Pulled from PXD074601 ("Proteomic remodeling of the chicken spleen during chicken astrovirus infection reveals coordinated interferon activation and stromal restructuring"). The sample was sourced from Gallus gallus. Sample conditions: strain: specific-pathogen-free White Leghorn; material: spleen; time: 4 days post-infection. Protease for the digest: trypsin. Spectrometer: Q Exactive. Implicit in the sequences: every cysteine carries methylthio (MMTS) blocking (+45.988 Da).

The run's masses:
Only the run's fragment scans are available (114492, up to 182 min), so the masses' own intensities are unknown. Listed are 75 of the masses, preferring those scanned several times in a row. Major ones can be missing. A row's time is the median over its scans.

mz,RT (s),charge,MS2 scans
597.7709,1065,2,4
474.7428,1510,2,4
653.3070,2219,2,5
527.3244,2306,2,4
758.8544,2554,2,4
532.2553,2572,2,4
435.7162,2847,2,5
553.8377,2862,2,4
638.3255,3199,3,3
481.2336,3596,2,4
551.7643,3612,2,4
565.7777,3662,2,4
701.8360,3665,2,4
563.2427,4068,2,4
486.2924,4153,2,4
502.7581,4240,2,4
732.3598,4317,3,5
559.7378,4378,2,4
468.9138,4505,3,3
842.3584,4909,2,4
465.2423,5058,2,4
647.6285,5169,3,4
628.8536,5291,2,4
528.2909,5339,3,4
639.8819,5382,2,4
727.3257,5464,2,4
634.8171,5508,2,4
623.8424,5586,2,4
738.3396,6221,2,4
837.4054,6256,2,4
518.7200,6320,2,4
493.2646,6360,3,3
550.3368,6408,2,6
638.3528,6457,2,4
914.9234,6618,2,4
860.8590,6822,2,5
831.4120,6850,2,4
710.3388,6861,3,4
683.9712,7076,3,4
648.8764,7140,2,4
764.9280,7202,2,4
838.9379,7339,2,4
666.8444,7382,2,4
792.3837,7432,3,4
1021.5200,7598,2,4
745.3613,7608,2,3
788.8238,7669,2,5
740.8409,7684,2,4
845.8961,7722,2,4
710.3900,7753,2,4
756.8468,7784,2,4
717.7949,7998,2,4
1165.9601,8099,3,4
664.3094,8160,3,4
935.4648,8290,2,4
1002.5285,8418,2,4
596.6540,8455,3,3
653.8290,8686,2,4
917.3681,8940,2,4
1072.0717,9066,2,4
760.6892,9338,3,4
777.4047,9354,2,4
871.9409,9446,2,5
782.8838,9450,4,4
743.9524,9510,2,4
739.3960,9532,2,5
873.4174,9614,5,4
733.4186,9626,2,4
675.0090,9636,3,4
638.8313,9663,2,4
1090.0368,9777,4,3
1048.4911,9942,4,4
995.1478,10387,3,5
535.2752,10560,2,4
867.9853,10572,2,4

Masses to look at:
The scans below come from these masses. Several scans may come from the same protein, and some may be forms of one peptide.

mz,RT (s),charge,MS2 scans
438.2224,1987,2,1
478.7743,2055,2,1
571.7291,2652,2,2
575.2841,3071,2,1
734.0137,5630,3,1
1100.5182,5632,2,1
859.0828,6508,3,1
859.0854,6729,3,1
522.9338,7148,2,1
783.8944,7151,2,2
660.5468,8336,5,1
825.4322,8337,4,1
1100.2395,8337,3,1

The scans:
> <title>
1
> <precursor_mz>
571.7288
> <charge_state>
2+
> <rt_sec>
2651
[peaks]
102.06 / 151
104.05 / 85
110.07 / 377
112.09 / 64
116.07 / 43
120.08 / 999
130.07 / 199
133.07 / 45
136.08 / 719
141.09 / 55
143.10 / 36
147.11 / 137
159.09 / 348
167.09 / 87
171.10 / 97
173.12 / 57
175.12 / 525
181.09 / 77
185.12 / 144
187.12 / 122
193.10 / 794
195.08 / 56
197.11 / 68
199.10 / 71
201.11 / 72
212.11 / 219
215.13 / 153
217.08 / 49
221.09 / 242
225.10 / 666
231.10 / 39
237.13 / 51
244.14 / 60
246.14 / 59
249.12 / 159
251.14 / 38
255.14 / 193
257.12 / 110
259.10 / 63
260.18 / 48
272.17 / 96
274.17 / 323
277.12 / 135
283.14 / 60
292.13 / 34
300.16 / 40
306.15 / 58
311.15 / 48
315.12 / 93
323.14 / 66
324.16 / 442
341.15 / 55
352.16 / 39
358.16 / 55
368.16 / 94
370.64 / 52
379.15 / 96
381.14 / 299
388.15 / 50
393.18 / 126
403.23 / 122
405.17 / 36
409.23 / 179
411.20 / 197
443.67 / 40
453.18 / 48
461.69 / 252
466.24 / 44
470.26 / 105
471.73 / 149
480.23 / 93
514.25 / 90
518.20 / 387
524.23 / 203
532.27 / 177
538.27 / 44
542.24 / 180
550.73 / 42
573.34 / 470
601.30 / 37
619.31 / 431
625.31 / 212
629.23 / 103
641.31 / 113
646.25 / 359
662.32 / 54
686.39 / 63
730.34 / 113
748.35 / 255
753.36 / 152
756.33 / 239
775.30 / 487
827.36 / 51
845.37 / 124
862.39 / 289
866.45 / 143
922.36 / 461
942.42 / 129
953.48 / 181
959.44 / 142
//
Sequence: GYFEQHGCR (confidence 0.99)
Marked peaks:
m/z 120.08: immonium F
m/z 193.10: a(2)
m/z 136.08: immonium Y
m/z 175.12: y(1)
m/z 775.30: y(6)
m/z 922.36: y(7)
m/z 518.20: y(4)
m/z 110.07: immonium H
m/z 646.25: y(5)
m/z 381.14: y(3)
m/z 461.69: y(7)^2
m/z 221.09: b(2)
m/z 102.06: immonium E
m/z 629.23: y(5)-NH3
m/z 379.15: y(6)-H2O^2
m/z 368.16: b(3)
m/z 315.12: y(5)-NH3^2
m/z 112.09: immonium R-NH3
m/z 388.15: y(6)^2
m/z 453.18: y(7)-NH3^2
Looks chimeric with: WSLQSEPHR [z=2] - y(3) 409.23, y(4) 538.27, y(5) 625.31, y(6) 753.36, y(7) 866.45, y(8) 953.48

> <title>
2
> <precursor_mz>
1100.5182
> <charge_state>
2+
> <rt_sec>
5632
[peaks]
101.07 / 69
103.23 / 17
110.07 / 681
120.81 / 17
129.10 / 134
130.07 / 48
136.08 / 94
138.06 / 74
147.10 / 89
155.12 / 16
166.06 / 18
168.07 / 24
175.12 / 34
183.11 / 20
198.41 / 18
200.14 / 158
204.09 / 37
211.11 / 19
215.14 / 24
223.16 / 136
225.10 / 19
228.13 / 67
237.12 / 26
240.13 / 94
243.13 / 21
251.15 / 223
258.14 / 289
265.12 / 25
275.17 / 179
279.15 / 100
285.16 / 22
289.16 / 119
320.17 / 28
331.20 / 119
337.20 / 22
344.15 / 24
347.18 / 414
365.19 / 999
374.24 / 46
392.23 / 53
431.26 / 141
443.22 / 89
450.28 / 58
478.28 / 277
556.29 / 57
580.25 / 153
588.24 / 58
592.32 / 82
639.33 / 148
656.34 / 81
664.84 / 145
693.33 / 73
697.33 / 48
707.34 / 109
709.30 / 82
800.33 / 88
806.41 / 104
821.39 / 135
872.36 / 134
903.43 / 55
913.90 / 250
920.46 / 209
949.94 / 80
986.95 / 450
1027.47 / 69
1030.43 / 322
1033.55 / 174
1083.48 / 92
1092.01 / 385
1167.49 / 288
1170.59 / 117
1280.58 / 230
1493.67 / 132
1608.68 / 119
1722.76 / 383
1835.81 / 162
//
Sequence: NIHINDNVLHSAYECGVQK (confidence 0.99)
Marked peaks:
m/z 365.19: b(3)
m/z 110.07: immonium H
m/z 986.95: y(17)^2
m/z 347.18: b(3)-H2O
m/z 1092.01: precursor-NH3^2
m/z 1722.76: y(15)
m/z 1030.43: y(9)
m/z 258.14: y(2)-NH3
m/z 1167.49: y(10)
m/z 478.28: b(4)
m/z 913.90: b(16)^2
m/z 1280.58: y(11)
m/z 251.15: int. IH
m/z 920.46: b(8)
m/z 275.17: y(2)
m/z 1033.55: b(9)
m/z 200.14: a(2)
m/z 580.25: y(5)
m/z 664.84: b(12)^2
m/z 431.26: y(4)
m/z 223.16: int. IH-CO
m/z 821.39: b(7)
m/z 872.36: y(7)
m/z 1493.67: y(13)
m/z 1170.59: b(10)
m/z 707.34: b(6)
m/z 136.08: immonium Y
m/z 709.30: y(6)
m/z 592.32: b(5)
m/z 1027.47: b(18)^2
m/z 101.07: immonium Q
m/z 228.13: b(2)
m/z 450.28: a(4)
m/z 903.43: b(8)-NH3
m/z 374.24: y(3)
m/z 337.20: a(3)
m/z 285.16: int. GVQ
m/z 211.11: b(2)-NH3
m/z 225.10: int. HS

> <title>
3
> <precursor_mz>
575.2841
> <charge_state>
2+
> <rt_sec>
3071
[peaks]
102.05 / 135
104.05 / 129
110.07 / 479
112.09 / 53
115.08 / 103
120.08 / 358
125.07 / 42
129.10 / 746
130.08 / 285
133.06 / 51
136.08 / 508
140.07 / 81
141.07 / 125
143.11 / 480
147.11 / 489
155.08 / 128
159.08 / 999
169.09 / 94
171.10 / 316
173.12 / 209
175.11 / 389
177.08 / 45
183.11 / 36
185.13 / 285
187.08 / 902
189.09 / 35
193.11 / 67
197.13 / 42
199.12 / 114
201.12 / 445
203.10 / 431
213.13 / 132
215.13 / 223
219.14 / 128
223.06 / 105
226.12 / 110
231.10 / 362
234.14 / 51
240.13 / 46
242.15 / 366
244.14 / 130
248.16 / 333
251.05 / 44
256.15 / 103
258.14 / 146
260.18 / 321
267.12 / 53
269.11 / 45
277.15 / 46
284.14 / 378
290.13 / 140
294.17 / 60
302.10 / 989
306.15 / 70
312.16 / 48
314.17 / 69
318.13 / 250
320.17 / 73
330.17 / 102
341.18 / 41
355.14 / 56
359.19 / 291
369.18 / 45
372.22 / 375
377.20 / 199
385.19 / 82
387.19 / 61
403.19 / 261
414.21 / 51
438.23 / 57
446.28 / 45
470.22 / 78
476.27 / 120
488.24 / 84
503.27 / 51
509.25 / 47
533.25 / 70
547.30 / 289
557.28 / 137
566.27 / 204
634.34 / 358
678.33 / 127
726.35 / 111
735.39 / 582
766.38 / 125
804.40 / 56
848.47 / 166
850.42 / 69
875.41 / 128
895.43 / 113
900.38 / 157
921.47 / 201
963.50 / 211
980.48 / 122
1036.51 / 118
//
Sequence: DADLTSAVETK (confidence 0.99)
Marked peaks:
m/z 159.08: a(2)
m/z 302.10: b(3)
m/z 735.39: y(7)
m/z 147.11: y(1)
m/z 634.34: y(6)
m/z 248.16: y(2)
m/z 359.19: y(3)-H2O
m/z 547.30: y(5)
m/z 963.50: y(9)
m/z 377.20: y(3)
m/z 848.47: y(8)
m/z 258.14: int. SAV
m/z 476.27: y(4)
m/z 330.17: int. DLT
m/z 387.19: int. SAVE
m/z 312.16: int. DLT-H2O
m/z 509.25: y(10)-NH3^2
m/z 240.13: int. SAV-H2O

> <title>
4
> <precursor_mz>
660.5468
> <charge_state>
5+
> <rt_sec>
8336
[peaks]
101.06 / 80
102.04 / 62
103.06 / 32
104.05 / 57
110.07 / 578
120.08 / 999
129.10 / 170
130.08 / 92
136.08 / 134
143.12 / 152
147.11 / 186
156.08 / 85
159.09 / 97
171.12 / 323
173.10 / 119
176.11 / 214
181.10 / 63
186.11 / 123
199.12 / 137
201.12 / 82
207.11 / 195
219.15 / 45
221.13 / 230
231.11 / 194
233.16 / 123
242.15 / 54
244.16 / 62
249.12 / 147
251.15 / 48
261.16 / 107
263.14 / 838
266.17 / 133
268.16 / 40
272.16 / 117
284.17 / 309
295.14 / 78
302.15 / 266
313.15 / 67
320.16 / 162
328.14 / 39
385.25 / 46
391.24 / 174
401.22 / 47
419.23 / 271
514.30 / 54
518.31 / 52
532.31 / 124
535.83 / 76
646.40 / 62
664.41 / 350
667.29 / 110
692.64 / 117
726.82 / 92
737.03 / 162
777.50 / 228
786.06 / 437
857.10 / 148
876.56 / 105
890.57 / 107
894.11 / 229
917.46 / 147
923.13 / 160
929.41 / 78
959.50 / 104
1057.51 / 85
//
Sequence: FTAVIPTNVFGPHDNFNIEDGHVLPGLIHK (confidence 0.99)
Marked peaks:
m/z 120.08: immonium F
m/z 110.07: immonium H
m/z 786.06: y(21)^3
m/z 664.41: y(6)
m/z 284.17: y(2)
m/z 419.23: b(4)
m/z 302.15: b(3)-H2O
m/z 221.13: a(2)
m/z 777.50: y(7)
m/z 231.11: b(2)-H2O
m/z 147.11: y(1)
m/z 391.24: a(4)
m/z 320.16: b(3)
m/z 737.03: y(20)^3
m/z 923.13: y(25)^3
m/z 857.10: y(23)^3
m/z 249.12: b(2)
m/z 532.31: b(5)
m/z 272.16: int. TAV
m/z 876.56: y(8)
m/z 959.50: y(17)^2
m/z 1057.51: b(19)^2
m/z 295.14: int. PTN-H2O
m/z 535.83: y(10)^2
m/z 313.15: int. PTN
m/z 514.30: b(5)-H2O
m/z 518.31: int. PGLIH
m/z 251.15: int. IH
m/z 401.22: b(4)-H2O
m/z 385.25: int. TAVI
m/z 268.16: int. LPG

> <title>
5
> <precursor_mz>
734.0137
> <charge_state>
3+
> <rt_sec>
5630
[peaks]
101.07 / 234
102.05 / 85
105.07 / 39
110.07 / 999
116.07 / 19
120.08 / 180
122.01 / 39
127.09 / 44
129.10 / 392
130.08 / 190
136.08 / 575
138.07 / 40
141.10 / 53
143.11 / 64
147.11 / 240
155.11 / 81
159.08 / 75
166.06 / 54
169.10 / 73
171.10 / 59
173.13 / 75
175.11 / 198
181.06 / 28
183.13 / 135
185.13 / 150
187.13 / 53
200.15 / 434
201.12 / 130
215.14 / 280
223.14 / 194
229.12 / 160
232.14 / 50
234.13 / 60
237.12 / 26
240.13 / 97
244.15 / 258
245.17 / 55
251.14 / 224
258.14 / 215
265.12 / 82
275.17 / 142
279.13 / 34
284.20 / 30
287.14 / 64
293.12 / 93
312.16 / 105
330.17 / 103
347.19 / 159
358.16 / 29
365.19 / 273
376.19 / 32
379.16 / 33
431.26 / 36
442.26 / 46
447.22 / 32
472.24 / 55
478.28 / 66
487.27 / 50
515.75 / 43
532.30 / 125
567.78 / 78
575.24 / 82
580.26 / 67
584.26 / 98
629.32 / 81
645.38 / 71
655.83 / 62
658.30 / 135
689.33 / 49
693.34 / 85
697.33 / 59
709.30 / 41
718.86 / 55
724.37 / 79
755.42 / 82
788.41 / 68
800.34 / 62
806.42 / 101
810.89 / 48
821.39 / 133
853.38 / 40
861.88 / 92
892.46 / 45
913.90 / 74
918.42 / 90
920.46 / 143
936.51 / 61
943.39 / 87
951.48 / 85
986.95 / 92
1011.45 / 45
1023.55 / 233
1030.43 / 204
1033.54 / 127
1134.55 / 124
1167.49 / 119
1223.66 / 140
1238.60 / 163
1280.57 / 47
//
Same neutral mass as scan 2, at another charge and at about the same time. The peaks in common include that scan's y(2), y(4), y(5), y(6), y(9), y(10), y(11) and y(17)^2.
Sequence: NIHINDNVLHSAYECGVQK (confidence 0.99)
Marked peaks:
m/z 110.07: immonium H
m/z 136.08: immonium Y
m/z 365.19: b(3)
m/z 147.11: y(1)
m/z 101.07: immonium Q
m/z 258.14: y(2)-NH3
m/z 1030.43: y(9)
m/z 130.08: y(1)-NH3
m/z 347.19: b(3)-H2O
m/z 920.46: b(8)
m/z 275.17: y(2)
m/z 658.30: y(17)^3
m/z 821.39: b(7)
m/z 1033.54: b(9)
m/z 1167.49: y(10)
m/z 986.95: y(17)^2
m/z 861.88: y(15)^2
m/z 918.42: y(16)^2
m/z 943.39: y(8)
m/z 575.24: y(10)-H2O^2
m/z 629.32: b(11)^2
m/z 913.90: b(16)^2
m/z 580.26: y(5)
m/z 478.28: b(4)
m/z 655.83: b(12)-H2O^2
m/z 689.33: b(6)-H2O
m/z 810.89: b(14)^2
m/z 1280.57: y(11)
m/z 892.46: a(8)
m/z 709.30: y(6)
m/z 431.26: y(4)
Looks chimeric with: IESLSYQLSGLQK [z=2] - b(3) 330.17, y(8) 936.51, y(9) 1023.55, y(11) 1223.66

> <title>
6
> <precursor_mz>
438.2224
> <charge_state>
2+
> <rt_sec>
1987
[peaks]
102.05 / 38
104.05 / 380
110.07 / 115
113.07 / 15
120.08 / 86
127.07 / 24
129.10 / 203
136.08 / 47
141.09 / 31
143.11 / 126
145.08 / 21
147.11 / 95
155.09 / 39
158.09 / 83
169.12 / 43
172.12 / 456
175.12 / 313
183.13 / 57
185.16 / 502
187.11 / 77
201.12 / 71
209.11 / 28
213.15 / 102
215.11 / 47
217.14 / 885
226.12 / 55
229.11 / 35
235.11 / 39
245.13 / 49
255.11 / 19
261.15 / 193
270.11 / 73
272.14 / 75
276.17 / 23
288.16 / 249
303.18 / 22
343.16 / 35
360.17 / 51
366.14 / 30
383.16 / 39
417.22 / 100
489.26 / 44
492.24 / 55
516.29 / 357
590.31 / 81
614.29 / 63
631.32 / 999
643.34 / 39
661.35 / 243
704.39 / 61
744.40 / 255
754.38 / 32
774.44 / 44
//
Sequence: MIDVQNR (confidence 0.85) or another sequence or form (confidence 0.15)
Marked peaks:
m/z 631.32: y(5)
m/z 217.14: a(2)
m/z 104.05: immonium M
m/z 516.29: y(4)
m/z 175.12: y(1)
m/z 744.40: y(6)
m/z 417.22: y(3)
m/z 158.09: y(1)-NH3
m/z 272.14: y(2)-NH3
m/z 614.29: y(5)-NH3
m/z 245.13: b(2)
m/z 343.16: int. DVQ
Looks chimeric with: VIATDINK [z=2] - y(2) 261.15, y(4) 489.26, y(5) 590.31, y(6) 661.35, y(7) 774.44

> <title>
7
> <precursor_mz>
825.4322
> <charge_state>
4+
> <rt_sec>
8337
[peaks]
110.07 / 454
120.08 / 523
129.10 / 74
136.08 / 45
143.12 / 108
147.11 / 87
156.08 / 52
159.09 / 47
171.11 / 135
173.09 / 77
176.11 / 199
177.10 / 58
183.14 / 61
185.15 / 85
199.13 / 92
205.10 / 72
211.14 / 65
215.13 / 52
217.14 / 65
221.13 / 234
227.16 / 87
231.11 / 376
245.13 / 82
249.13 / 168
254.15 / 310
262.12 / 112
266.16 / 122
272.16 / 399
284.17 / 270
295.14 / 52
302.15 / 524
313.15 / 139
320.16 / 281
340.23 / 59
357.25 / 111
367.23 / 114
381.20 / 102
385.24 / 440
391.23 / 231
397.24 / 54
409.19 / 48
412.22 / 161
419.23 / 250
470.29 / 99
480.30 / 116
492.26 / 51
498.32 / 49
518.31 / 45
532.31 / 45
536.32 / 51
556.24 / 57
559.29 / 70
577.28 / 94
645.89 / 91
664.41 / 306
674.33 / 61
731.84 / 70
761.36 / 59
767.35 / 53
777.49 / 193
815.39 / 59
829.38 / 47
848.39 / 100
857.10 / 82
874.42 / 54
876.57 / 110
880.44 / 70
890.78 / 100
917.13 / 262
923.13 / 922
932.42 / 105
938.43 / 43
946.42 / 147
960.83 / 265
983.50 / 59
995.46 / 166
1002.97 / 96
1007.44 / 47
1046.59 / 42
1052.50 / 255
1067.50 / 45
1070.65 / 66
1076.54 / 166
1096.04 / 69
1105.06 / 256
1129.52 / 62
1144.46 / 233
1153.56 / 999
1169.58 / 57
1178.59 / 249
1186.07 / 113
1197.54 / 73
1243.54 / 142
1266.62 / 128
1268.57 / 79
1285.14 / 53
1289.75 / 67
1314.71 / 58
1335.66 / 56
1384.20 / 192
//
Same neutral mass as scan 4, at another charge and at about the same time. The peaks in common include that scan's b(5), y(1), y(2), y(6), y(7), y(8), y(23)^3 and y(25)^3.
Sequence: FTAVIPTNVFGPHDNFNIEDGHVLPGLIHK (confidence 0.99)
Marked peaks:
m/z 923.13: y(25)^3
m/z 302.15: b(3)-H2O
m/z 120.08: immonium F
m/z 110.07: immonium H
m/z 385.24: int. TAVI
m/z 272.16: int. TAV
m/z 231.11: b(2)-H2O
m/z 254.15: int. TAV-H2O
m/z 664.41: y(6)
m/z 320.16: b(3)
m/z 284.17: y(2)
m/z 960.83: y(26)^3
m/z 1105.06: y(20)^2
m/z 419.23: b(4)
m/z 1178.59: y(21)^2
m/z 221.13: a(2)
m/z 391.23: a(4)
m/z 777.49: y(7)
m/z 1384.20: y(25)^2
m/z 249.13: b(2)
m/z 1076.54: y(19)^2
m/z 412.22: int. PTNV
m/z 171.11: int. AV
m/z 367.23: int. VLPG
m/z 876.57: y(8)
m/z 143.12: int. AV-CO
m/z 890.78: y(24)^3
m/z 199.13: y(3)^2
m/z 147.11: y(1)
m/z 857.10: y(23)^3
m/z 559.29: int. PTNVF
m/z 1096.04: y(20)-H2O^2
m/z 1070.65: y(10)
m/z 211.14: int. IP
m/z 1314.71: y(12)
m/z 1169.58: y(21)-H2O^2
m/z 1335.66: y(24)^2
m/z 1285.14: y(23)^2
m/z 518.31: int. PGLIH
m/z 532.31: b(5)
Looks chimeric with: GFGFVCFSSPEEATK [z=2] - b(2) 205.10, b(4) 409.19, y(5) 577.28, y(6) 674.33, y(7) 761.36, y(8) 848.39, y(9) 995.46, y(10) 1144.46

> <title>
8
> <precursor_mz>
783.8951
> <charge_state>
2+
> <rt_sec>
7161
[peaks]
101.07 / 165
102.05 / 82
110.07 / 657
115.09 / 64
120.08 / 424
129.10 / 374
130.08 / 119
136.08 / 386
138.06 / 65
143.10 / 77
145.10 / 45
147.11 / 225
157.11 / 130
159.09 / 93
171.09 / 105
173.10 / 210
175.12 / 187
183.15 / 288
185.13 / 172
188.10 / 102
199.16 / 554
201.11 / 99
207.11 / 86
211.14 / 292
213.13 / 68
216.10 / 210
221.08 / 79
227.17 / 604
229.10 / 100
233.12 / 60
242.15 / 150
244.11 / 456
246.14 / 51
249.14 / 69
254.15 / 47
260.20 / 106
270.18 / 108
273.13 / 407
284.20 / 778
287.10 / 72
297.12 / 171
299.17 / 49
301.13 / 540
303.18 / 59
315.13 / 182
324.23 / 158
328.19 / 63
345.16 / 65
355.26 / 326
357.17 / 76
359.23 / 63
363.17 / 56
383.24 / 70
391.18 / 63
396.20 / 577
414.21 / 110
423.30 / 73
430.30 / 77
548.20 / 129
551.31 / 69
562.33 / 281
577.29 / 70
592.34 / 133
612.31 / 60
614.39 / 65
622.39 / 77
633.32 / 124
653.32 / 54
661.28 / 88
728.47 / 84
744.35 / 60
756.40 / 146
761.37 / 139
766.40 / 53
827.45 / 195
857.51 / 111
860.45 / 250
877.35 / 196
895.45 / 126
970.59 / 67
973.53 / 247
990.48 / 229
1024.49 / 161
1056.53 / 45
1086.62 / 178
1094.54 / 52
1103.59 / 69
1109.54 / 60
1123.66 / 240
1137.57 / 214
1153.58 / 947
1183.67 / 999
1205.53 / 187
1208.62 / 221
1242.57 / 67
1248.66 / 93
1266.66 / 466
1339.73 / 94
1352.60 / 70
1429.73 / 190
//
Sequence: HYLPNFQFTPFR (confidence 0.90)
Marked peaks:
m/z 1153.58: y(9)
m/z 110.07: immonium H
m/z 396.20: b(3)-H2O
m/z 301.13: b(2)
m/z 1266.66: y(10)
m/z 120.08: immonium F
m/z 273.13: a(2)
m/z 136.08: immonium Y
m/z 1429.73: y(11)
m/z 175.12: y(1)
m/z 101.07: immonium Q
m/z 157.11: y(1)-H2O
m/z 1248.66: y(10)-H2O
m/z 577.29: y(9)^2
m/z 1056.53: y(8)

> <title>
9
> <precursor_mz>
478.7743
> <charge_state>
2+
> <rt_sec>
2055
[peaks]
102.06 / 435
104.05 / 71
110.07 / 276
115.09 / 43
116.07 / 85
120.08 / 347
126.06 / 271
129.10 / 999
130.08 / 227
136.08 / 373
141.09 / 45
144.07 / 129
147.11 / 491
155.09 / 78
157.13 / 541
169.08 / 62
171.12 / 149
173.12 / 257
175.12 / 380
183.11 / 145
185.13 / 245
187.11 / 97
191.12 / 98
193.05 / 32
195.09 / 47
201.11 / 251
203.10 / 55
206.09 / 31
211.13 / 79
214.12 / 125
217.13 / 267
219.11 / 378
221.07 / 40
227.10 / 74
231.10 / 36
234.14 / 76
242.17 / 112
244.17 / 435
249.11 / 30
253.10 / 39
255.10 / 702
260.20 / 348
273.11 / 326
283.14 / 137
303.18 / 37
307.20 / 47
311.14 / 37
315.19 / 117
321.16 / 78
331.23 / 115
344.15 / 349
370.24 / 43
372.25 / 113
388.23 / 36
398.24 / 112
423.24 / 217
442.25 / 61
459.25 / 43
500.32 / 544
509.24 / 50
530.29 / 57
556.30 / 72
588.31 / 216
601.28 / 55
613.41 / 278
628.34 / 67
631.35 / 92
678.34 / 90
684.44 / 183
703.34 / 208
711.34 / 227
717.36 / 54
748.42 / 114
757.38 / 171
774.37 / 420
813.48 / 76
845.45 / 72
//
Sequence: [+42.0106]-TEALGAKPK (confidence 0.99)
Marked peaks:
m/z 129.10: y(1)-H2O
m/z 255.10: b(2)-H2O
m/z 500.32: y(5)
m/z 147.11: y(1)
m/z 102.06: immonium E
m/z 244.17: y(2)
m/z 344.15: b(3)
m/z 273.11: b(2)
m/z 613.41: y(6)
m/z 684.44: y(7)
m/z 144.07: b(1)
m/z 398.24: y(8)-H2O^2
m/z 116.07: a(1)
m/z 813.48: y(8)
m/z 307.20: y(6)^2

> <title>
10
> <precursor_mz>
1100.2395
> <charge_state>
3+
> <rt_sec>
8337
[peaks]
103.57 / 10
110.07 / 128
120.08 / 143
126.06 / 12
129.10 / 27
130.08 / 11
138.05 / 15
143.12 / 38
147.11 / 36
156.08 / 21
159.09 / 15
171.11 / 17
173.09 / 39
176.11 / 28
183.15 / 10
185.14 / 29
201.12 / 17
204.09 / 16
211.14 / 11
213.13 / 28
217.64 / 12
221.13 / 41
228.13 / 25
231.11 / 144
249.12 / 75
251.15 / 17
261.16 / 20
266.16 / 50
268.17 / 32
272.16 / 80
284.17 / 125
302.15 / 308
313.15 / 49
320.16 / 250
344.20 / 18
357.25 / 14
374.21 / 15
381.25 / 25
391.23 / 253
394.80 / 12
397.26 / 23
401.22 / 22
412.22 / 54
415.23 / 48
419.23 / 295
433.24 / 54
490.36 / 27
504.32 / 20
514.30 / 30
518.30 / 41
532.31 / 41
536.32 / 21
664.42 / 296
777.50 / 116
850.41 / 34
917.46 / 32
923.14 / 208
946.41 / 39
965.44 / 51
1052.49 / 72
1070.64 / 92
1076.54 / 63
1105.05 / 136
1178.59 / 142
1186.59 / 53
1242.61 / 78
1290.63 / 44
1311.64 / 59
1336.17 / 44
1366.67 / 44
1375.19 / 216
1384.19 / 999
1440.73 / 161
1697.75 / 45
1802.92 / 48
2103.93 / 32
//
The same neutral mass as scan 4, at another charge and at about the same time. The peaks in common include scan 4's b(2), b(3), b(4), b(5), y(1), y(2), y(6) and y(7).
Sequence: FTAVIPTNVFGPHDNFNIEDGHVLPGLIHK (confidence 0.99)
Marked peaks:
m/z 1384.19: y(25)^2
m/z 302.15: b(3)-H2O
m/z 664.42: y(6)
m/z 419.23: b(4)
m/z 391.23: a(4)
m/z 320.16: b(3)
m/z 1375.19: y(25)-H2O^2
m/z 1440.73: y(26)^2
m/z 231.11: b(2)-H2O
m/z 120.08: immonium F
m/z 1178.59: y(21)^2
m/z 1105.05: y(20)^2
m/z 110.07: immonium H
m/z 284.17: y(2)
m/z 777.50: y(7)
m/z 1070.64: y(10)
m/z 272.16: int. TAV
m/z 249.12: b(2)
m/z 1076.54: y(19)^2
m/z 412.22: int. PTNV
m/z 313.15: int. PTN
m/z 1802.92: y(16)
m/z 1366.67: b(25)^2
m/z 532.31: b(5)
m/z 518.30: int. PGLIH
m/z 221.13: a(2)
m/z 173.09: int. TA
m/z 147.11: y(1)
m/z 268.17: int. LPG
m/z 514.30: b(5)-H2O
m/z 129.10: y(1)-H2O
m/z 228.13: int. NI
m/z 381.25: int. AVIP
m/z 397.26: y(3)
m/z 401.22: b(4)-H2O
m/z 251.15: int. IH
m/z 211.14: int. IP
m/z 183.15: int. IP-CO

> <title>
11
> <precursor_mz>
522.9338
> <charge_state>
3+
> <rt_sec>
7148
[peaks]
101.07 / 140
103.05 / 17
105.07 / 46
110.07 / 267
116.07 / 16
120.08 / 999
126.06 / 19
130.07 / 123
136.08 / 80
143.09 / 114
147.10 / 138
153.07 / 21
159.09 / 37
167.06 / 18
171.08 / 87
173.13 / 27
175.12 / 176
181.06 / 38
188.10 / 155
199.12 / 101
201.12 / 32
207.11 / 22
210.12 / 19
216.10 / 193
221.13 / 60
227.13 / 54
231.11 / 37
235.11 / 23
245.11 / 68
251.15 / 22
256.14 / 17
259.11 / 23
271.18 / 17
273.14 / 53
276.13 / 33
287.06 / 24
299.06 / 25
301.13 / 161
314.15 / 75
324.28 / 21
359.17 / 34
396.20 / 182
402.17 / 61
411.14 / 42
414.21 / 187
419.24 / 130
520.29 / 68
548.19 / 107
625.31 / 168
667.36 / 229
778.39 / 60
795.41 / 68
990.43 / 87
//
Sequence: HYLPNFQFTPFR (confidence 0.99)
Marked peaks:
m/z 120.08: immonium F
m/z 110.07: immonium H
m/z 667.36: y(5)
m/z 414.21: b(3)
m/z 396.20: b(3)-H2O
m/z 175.12: y(1)
m/z 625.31: b(5)
m/z 301.13: b(2)
m/z 101.07: immonium Q
m/z 419.24: y(3)
m/z 136.08: immonium Y
m/z 795.41: y(6)
m/z 520.29: y(4)
m/z 778.39: y(6)-NH3
m/z 273.14: a(2)
m/z 359.17: int. PNF
m/z 276.13: int. FQ
m/z 210.12: y(3)^2
m/z 256.14: b(4)^2

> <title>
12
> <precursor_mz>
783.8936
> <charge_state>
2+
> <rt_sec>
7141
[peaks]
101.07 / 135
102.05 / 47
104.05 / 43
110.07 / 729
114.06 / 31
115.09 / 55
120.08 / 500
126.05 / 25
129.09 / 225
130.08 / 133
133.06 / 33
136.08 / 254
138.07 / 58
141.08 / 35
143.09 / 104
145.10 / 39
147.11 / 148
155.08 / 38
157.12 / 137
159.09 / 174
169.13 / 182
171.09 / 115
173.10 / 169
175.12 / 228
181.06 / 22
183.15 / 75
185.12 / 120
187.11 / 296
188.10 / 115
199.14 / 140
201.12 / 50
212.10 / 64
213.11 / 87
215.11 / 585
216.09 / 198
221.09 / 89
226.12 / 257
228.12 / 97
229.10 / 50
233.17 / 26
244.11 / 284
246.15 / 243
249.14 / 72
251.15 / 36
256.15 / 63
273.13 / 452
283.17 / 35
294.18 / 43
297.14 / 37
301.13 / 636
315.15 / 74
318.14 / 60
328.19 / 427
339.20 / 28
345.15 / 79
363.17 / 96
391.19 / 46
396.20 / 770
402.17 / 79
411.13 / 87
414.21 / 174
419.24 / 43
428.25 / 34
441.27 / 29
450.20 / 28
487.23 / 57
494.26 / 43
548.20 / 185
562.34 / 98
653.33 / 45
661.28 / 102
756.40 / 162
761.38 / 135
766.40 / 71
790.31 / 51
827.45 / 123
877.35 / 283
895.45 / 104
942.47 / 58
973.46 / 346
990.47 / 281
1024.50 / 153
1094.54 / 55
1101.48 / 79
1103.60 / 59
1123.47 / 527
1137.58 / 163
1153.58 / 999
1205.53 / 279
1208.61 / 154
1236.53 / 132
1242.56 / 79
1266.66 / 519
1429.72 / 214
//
The same precursor as scan 8 and at about the same time. The peaks in common include scan 8's b(2), y(1), y(9), y(10) and y(11).
Sequence: HYLPNFQFTPFR (confidence 0.99)
Marked peaks:
m/z 1153.58: y(9)
m/z 396.20: b(3)-H2O
m/z 110.07: immonium H
m/z 301.13: b(2)
m/z 1266.66: y(10)
m/z 120.08: immonium F
m/z 273.13: a(2)
m/z 136.08: immonium Y
m/z 175.12: y(1)
m/z 1429.72: y(11)
m/z 414.21: b(3)
m/z 101.07: immonium Q
m/z 942.47: y(7)
m/z 487.23: int. PNFQ
m/z 419.24: y(3)

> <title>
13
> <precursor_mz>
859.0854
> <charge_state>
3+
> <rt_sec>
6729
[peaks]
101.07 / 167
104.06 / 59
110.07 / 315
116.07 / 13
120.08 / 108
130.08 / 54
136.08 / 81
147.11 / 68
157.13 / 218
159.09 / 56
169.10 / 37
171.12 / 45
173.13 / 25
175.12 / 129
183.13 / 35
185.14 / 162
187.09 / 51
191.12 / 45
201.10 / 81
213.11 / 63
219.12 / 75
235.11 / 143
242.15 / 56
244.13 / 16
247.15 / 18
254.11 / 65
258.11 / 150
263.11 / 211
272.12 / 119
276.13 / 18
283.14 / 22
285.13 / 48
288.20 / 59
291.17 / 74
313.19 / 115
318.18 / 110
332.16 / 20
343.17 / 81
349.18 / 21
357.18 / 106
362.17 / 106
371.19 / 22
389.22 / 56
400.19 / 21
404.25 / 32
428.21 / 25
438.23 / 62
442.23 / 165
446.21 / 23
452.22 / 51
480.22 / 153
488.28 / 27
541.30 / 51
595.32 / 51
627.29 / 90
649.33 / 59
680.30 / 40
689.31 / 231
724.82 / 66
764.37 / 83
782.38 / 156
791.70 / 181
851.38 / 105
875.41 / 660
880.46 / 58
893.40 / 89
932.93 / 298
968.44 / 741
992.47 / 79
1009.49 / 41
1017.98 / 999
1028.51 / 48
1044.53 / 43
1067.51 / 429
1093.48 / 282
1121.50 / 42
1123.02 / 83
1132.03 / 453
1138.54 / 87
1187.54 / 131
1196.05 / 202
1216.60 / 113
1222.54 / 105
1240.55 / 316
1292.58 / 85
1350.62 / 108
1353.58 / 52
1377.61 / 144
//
Sequence: AIQEVVAN[+0.9840]GEGRPDEEWVFVSSR (confidence 0.99)
Marked peaks:
m/z 1017.98: y(18)^2
m/z 968.44: y(17)^2
m/z 875.41: y(15)^2
m/z 1132.03: y(20)^2
m/z 1067.51: y(19)^2
m/z 932.93: y(16)^2
m/z 157.13: a(2)
m/z 1196.05: y(21)^2
m/z 101.07: immonium Q
m/z 442.23: b(4)
m/z 782.38: y(13)^2
m/z 258.11: int. QE
m/z 1187.54: y(21)-NH3^2
m/z 175.12: y(1)
m/z 313.19: b(3)
m/z 1350.62: y(11)
m/z 120.08: immonium F
m/z 357.18: int. QEV
m/z 627.29: y(10)^2
m/z 1138.54: y(9)
m/z 1123.02: y(20)-H2O^2
m/z 992.47: y(8)-NH3
m/z 880.46: y(7)
m/z 242.15: int. IQ
m/z 541.30: b(5)
m/z 595.32: y(5)
m/z 1121.50: y(9)-NH3
m/z 1009.49: y(8)
m/z 371.19: int. IQE
m/z 400.19: int. GEGR
m/z 349.18: y(3)
m/z 332.16: y(3)-NH3
m/z 247.15: int. VF

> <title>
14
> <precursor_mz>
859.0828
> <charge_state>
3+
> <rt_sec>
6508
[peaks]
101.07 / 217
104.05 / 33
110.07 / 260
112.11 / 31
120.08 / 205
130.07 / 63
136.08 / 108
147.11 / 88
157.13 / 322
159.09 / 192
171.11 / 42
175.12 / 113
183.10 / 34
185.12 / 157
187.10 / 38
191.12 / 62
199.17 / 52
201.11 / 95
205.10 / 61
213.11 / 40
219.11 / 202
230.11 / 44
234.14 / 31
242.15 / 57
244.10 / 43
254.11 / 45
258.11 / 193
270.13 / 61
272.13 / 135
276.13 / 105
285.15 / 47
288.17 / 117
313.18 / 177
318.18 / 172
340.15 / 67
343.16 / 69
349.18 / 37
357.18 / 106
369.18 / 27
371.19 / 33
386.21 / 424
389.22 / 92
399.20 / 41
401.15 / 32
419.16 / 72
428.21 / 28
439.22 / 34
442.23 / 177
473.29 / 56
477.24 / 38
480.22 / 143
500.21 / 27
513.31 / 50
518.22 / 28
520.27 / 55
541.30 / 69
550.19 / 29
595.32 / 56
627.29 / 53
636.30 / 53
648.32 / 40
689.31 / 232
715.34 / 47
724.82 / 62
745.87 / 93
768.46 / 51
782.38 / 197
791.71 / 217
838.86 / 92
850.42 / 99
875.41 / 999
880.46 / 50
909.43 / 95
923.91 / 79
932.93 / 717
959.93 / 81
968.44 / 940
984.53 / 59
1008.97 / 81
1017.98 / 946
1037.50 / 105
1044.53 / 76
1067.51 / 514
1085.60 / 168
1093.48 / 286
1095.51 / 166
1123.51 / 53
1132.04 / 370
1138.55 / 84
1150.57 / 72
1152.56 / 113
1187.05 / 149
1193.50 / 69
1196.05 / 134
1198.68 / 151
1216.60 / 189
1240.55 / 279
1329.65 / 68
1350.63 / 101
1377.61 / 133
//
The same precursor as scan 13, but 4 min earlier. Shared peaks include that scan's y(13)^2, y(15)^2, y(16)^2, y(17)^2, y(18)^2, y(19)^2, y(20)^2 and y(21)^2.
Sequence: AIQEVVAN[+0.9840]GEGRPDEEWVFVSSR (confidence 0.99)
Marked peaks:
m/z 875.41: y(15)^2
m/z 1017.98: y(18)^2
m/z 968.44: y(17)^2
m/z 932.93: y(16)^2
m/z 1067.51: y(19)^2
m/z 1132.04: y(20)^2
m/z 120.08: immonium F
m/z 782.38: y(13)^2
m/z 258.11: int. QE
m/z 159.09: immonium W
m/z 313.18: b(3)
m/z 442.23: b(4)
m/z 1187.05: y(21)-H2O^2
m/z 1196.05: y(21)^2
m/z 175.12: y(1)
m/z 357.18: int. QEV
m/z 1350.63: y(11)
m/z 1138.55: y(9)
m/z 959.93: y(17)-NH3^2
m/z 1008.97: y(18)-H2O^2
m/z 923.91: y(16)-H2O^2
m/z 541.30: b(5)
m/z 343.16: int. VAN[+0.9840]G
m/z 595.32: y(5)
m/z 1123.51: y(20)-NH3^2
m/z 627.29: y(10)^2
m/z 880.46: y(7)
m/z 513.31: a(5)
m/z 230.11: int. QE-CO
m/z 349.18: y(3)
m/z 371.19: int. IQE
m/z 369.18: int. RPD

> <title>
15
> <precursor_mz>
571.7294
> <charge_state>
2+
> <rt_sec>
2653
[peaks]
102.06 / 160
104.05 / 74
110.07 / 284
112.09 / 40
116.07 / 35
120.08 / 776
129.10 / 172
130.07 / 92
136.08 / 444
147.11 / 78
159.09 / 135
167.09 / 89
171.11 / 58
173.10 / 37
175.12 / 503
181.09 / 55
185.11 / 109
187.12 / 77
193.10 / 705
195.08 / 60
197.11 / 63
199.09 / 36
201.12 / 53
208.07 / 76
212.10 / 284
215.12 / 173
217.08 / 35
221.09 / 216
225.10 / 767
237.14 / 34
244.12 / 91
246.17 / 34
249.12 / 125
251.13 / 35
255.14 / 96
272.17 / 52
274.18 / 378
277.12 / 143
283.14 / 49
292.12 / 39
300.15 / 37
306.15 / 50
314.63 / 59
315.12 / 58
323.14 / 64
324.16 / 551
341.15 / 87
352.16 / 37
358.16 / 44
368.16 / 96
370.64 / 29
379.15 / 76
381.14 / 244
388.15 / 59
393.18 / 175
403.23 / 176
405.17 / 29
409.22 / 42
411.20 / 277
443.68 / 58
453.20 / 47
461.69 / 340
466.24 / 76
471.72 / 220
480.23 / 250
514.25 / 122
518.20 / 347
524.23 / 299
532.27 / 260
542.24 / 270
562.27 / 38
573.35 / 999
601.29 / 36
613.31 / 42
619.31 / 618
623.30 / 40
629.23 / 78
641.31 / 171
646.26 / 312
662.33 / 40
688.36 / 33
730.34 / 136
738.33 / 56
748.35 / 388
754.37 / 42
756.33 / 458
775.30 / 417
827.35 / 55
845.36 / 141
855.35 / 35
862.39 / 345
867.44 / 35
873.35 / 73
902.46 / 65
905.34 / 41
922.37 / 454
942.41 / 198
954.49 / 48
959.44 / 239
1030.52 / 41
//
The same precursor as scan 1 and at about the same time. The peaks in common include scan 1's y(1), y(3), y(4), y(5), y(6), y(6)^2, y(7) and y(7)^2.
Sequence: GYFEQHGCR (confidence 0.99)
Marked peaks:
m/z 120.08: immonium F
m/z 193.10: a(2)
m/z 175.12: y(1)
m/z 922.37: y(7)
m/z 136.08: immonium Y
m/z 775.30: y(6)
m/z 518.20: y(4)
m/z 461.69: y(7)^2
m/z 646.26: y(5)
m/z 110.07: immonium H
m/z 381.14: y(3)
m/z 221.09: b(2)
m/z 102.06: immonium E
m/z 368.16: b(3)
m/z 629.23: y(5)-NH3
m/z 379.15: y(6)-H2O^2
m/z 388.15: y(6)^2
m/z 315.12: y(5)-NH3^2
m/z 905.34: y(7)-NH3
m/z 112.09: immonium R-NH3

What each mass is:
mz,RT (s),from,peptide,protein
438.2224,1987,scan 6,MIDVQNR,TSTA3
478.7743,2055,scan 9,[+42.0106]-TEALGAKPK,TSTA3
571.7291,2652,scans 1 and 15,GYFEQHGCR,TSTA3
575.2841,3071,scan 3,DADLTSAVETK,TSTA3
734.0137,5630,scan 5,NIHINDNVLHSAYECGVQK,TSTA3
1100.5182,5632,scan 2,NIHINDNVLHSAYECGVQK,TSTA3
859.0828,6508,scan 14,AIQEVVAN[+0.9840]GEGRPDEEWVFVSSR,TSTA3
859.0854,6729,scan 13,AIQEVVAN[+0.9840]GEGRPDEEWVFVSSR,TSTA3
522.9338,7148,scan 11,HYLPNFQFTPFR,TSTA3
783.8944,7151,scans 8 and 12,HYLPNFQFTPFR,TSTA3
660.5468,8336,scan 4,FTAVIPTNVFGPHDNFNIEDGHVLPGLIHK,TSTA3
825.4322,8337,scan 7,FTAVIPTNVFGPHDNFNIEDGHVLPGLIHK,TSTA3
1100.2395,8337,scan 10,FTAVIPTNVFGPHDNFNIEDGHVLPGLIHK,TSTA3

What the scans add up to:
- Scans 1, 2, 3, 4, 5, 6, 7, 8, 9, 10, 11, 12, 13, 14 and 15: 8 peptides of GDP-L-fucose synthase (TSTA3, A0A8V0XUH8). These scans cover residues 2-10, 24-57, 92-110, 151-196 and 321-332 of its 351 residues.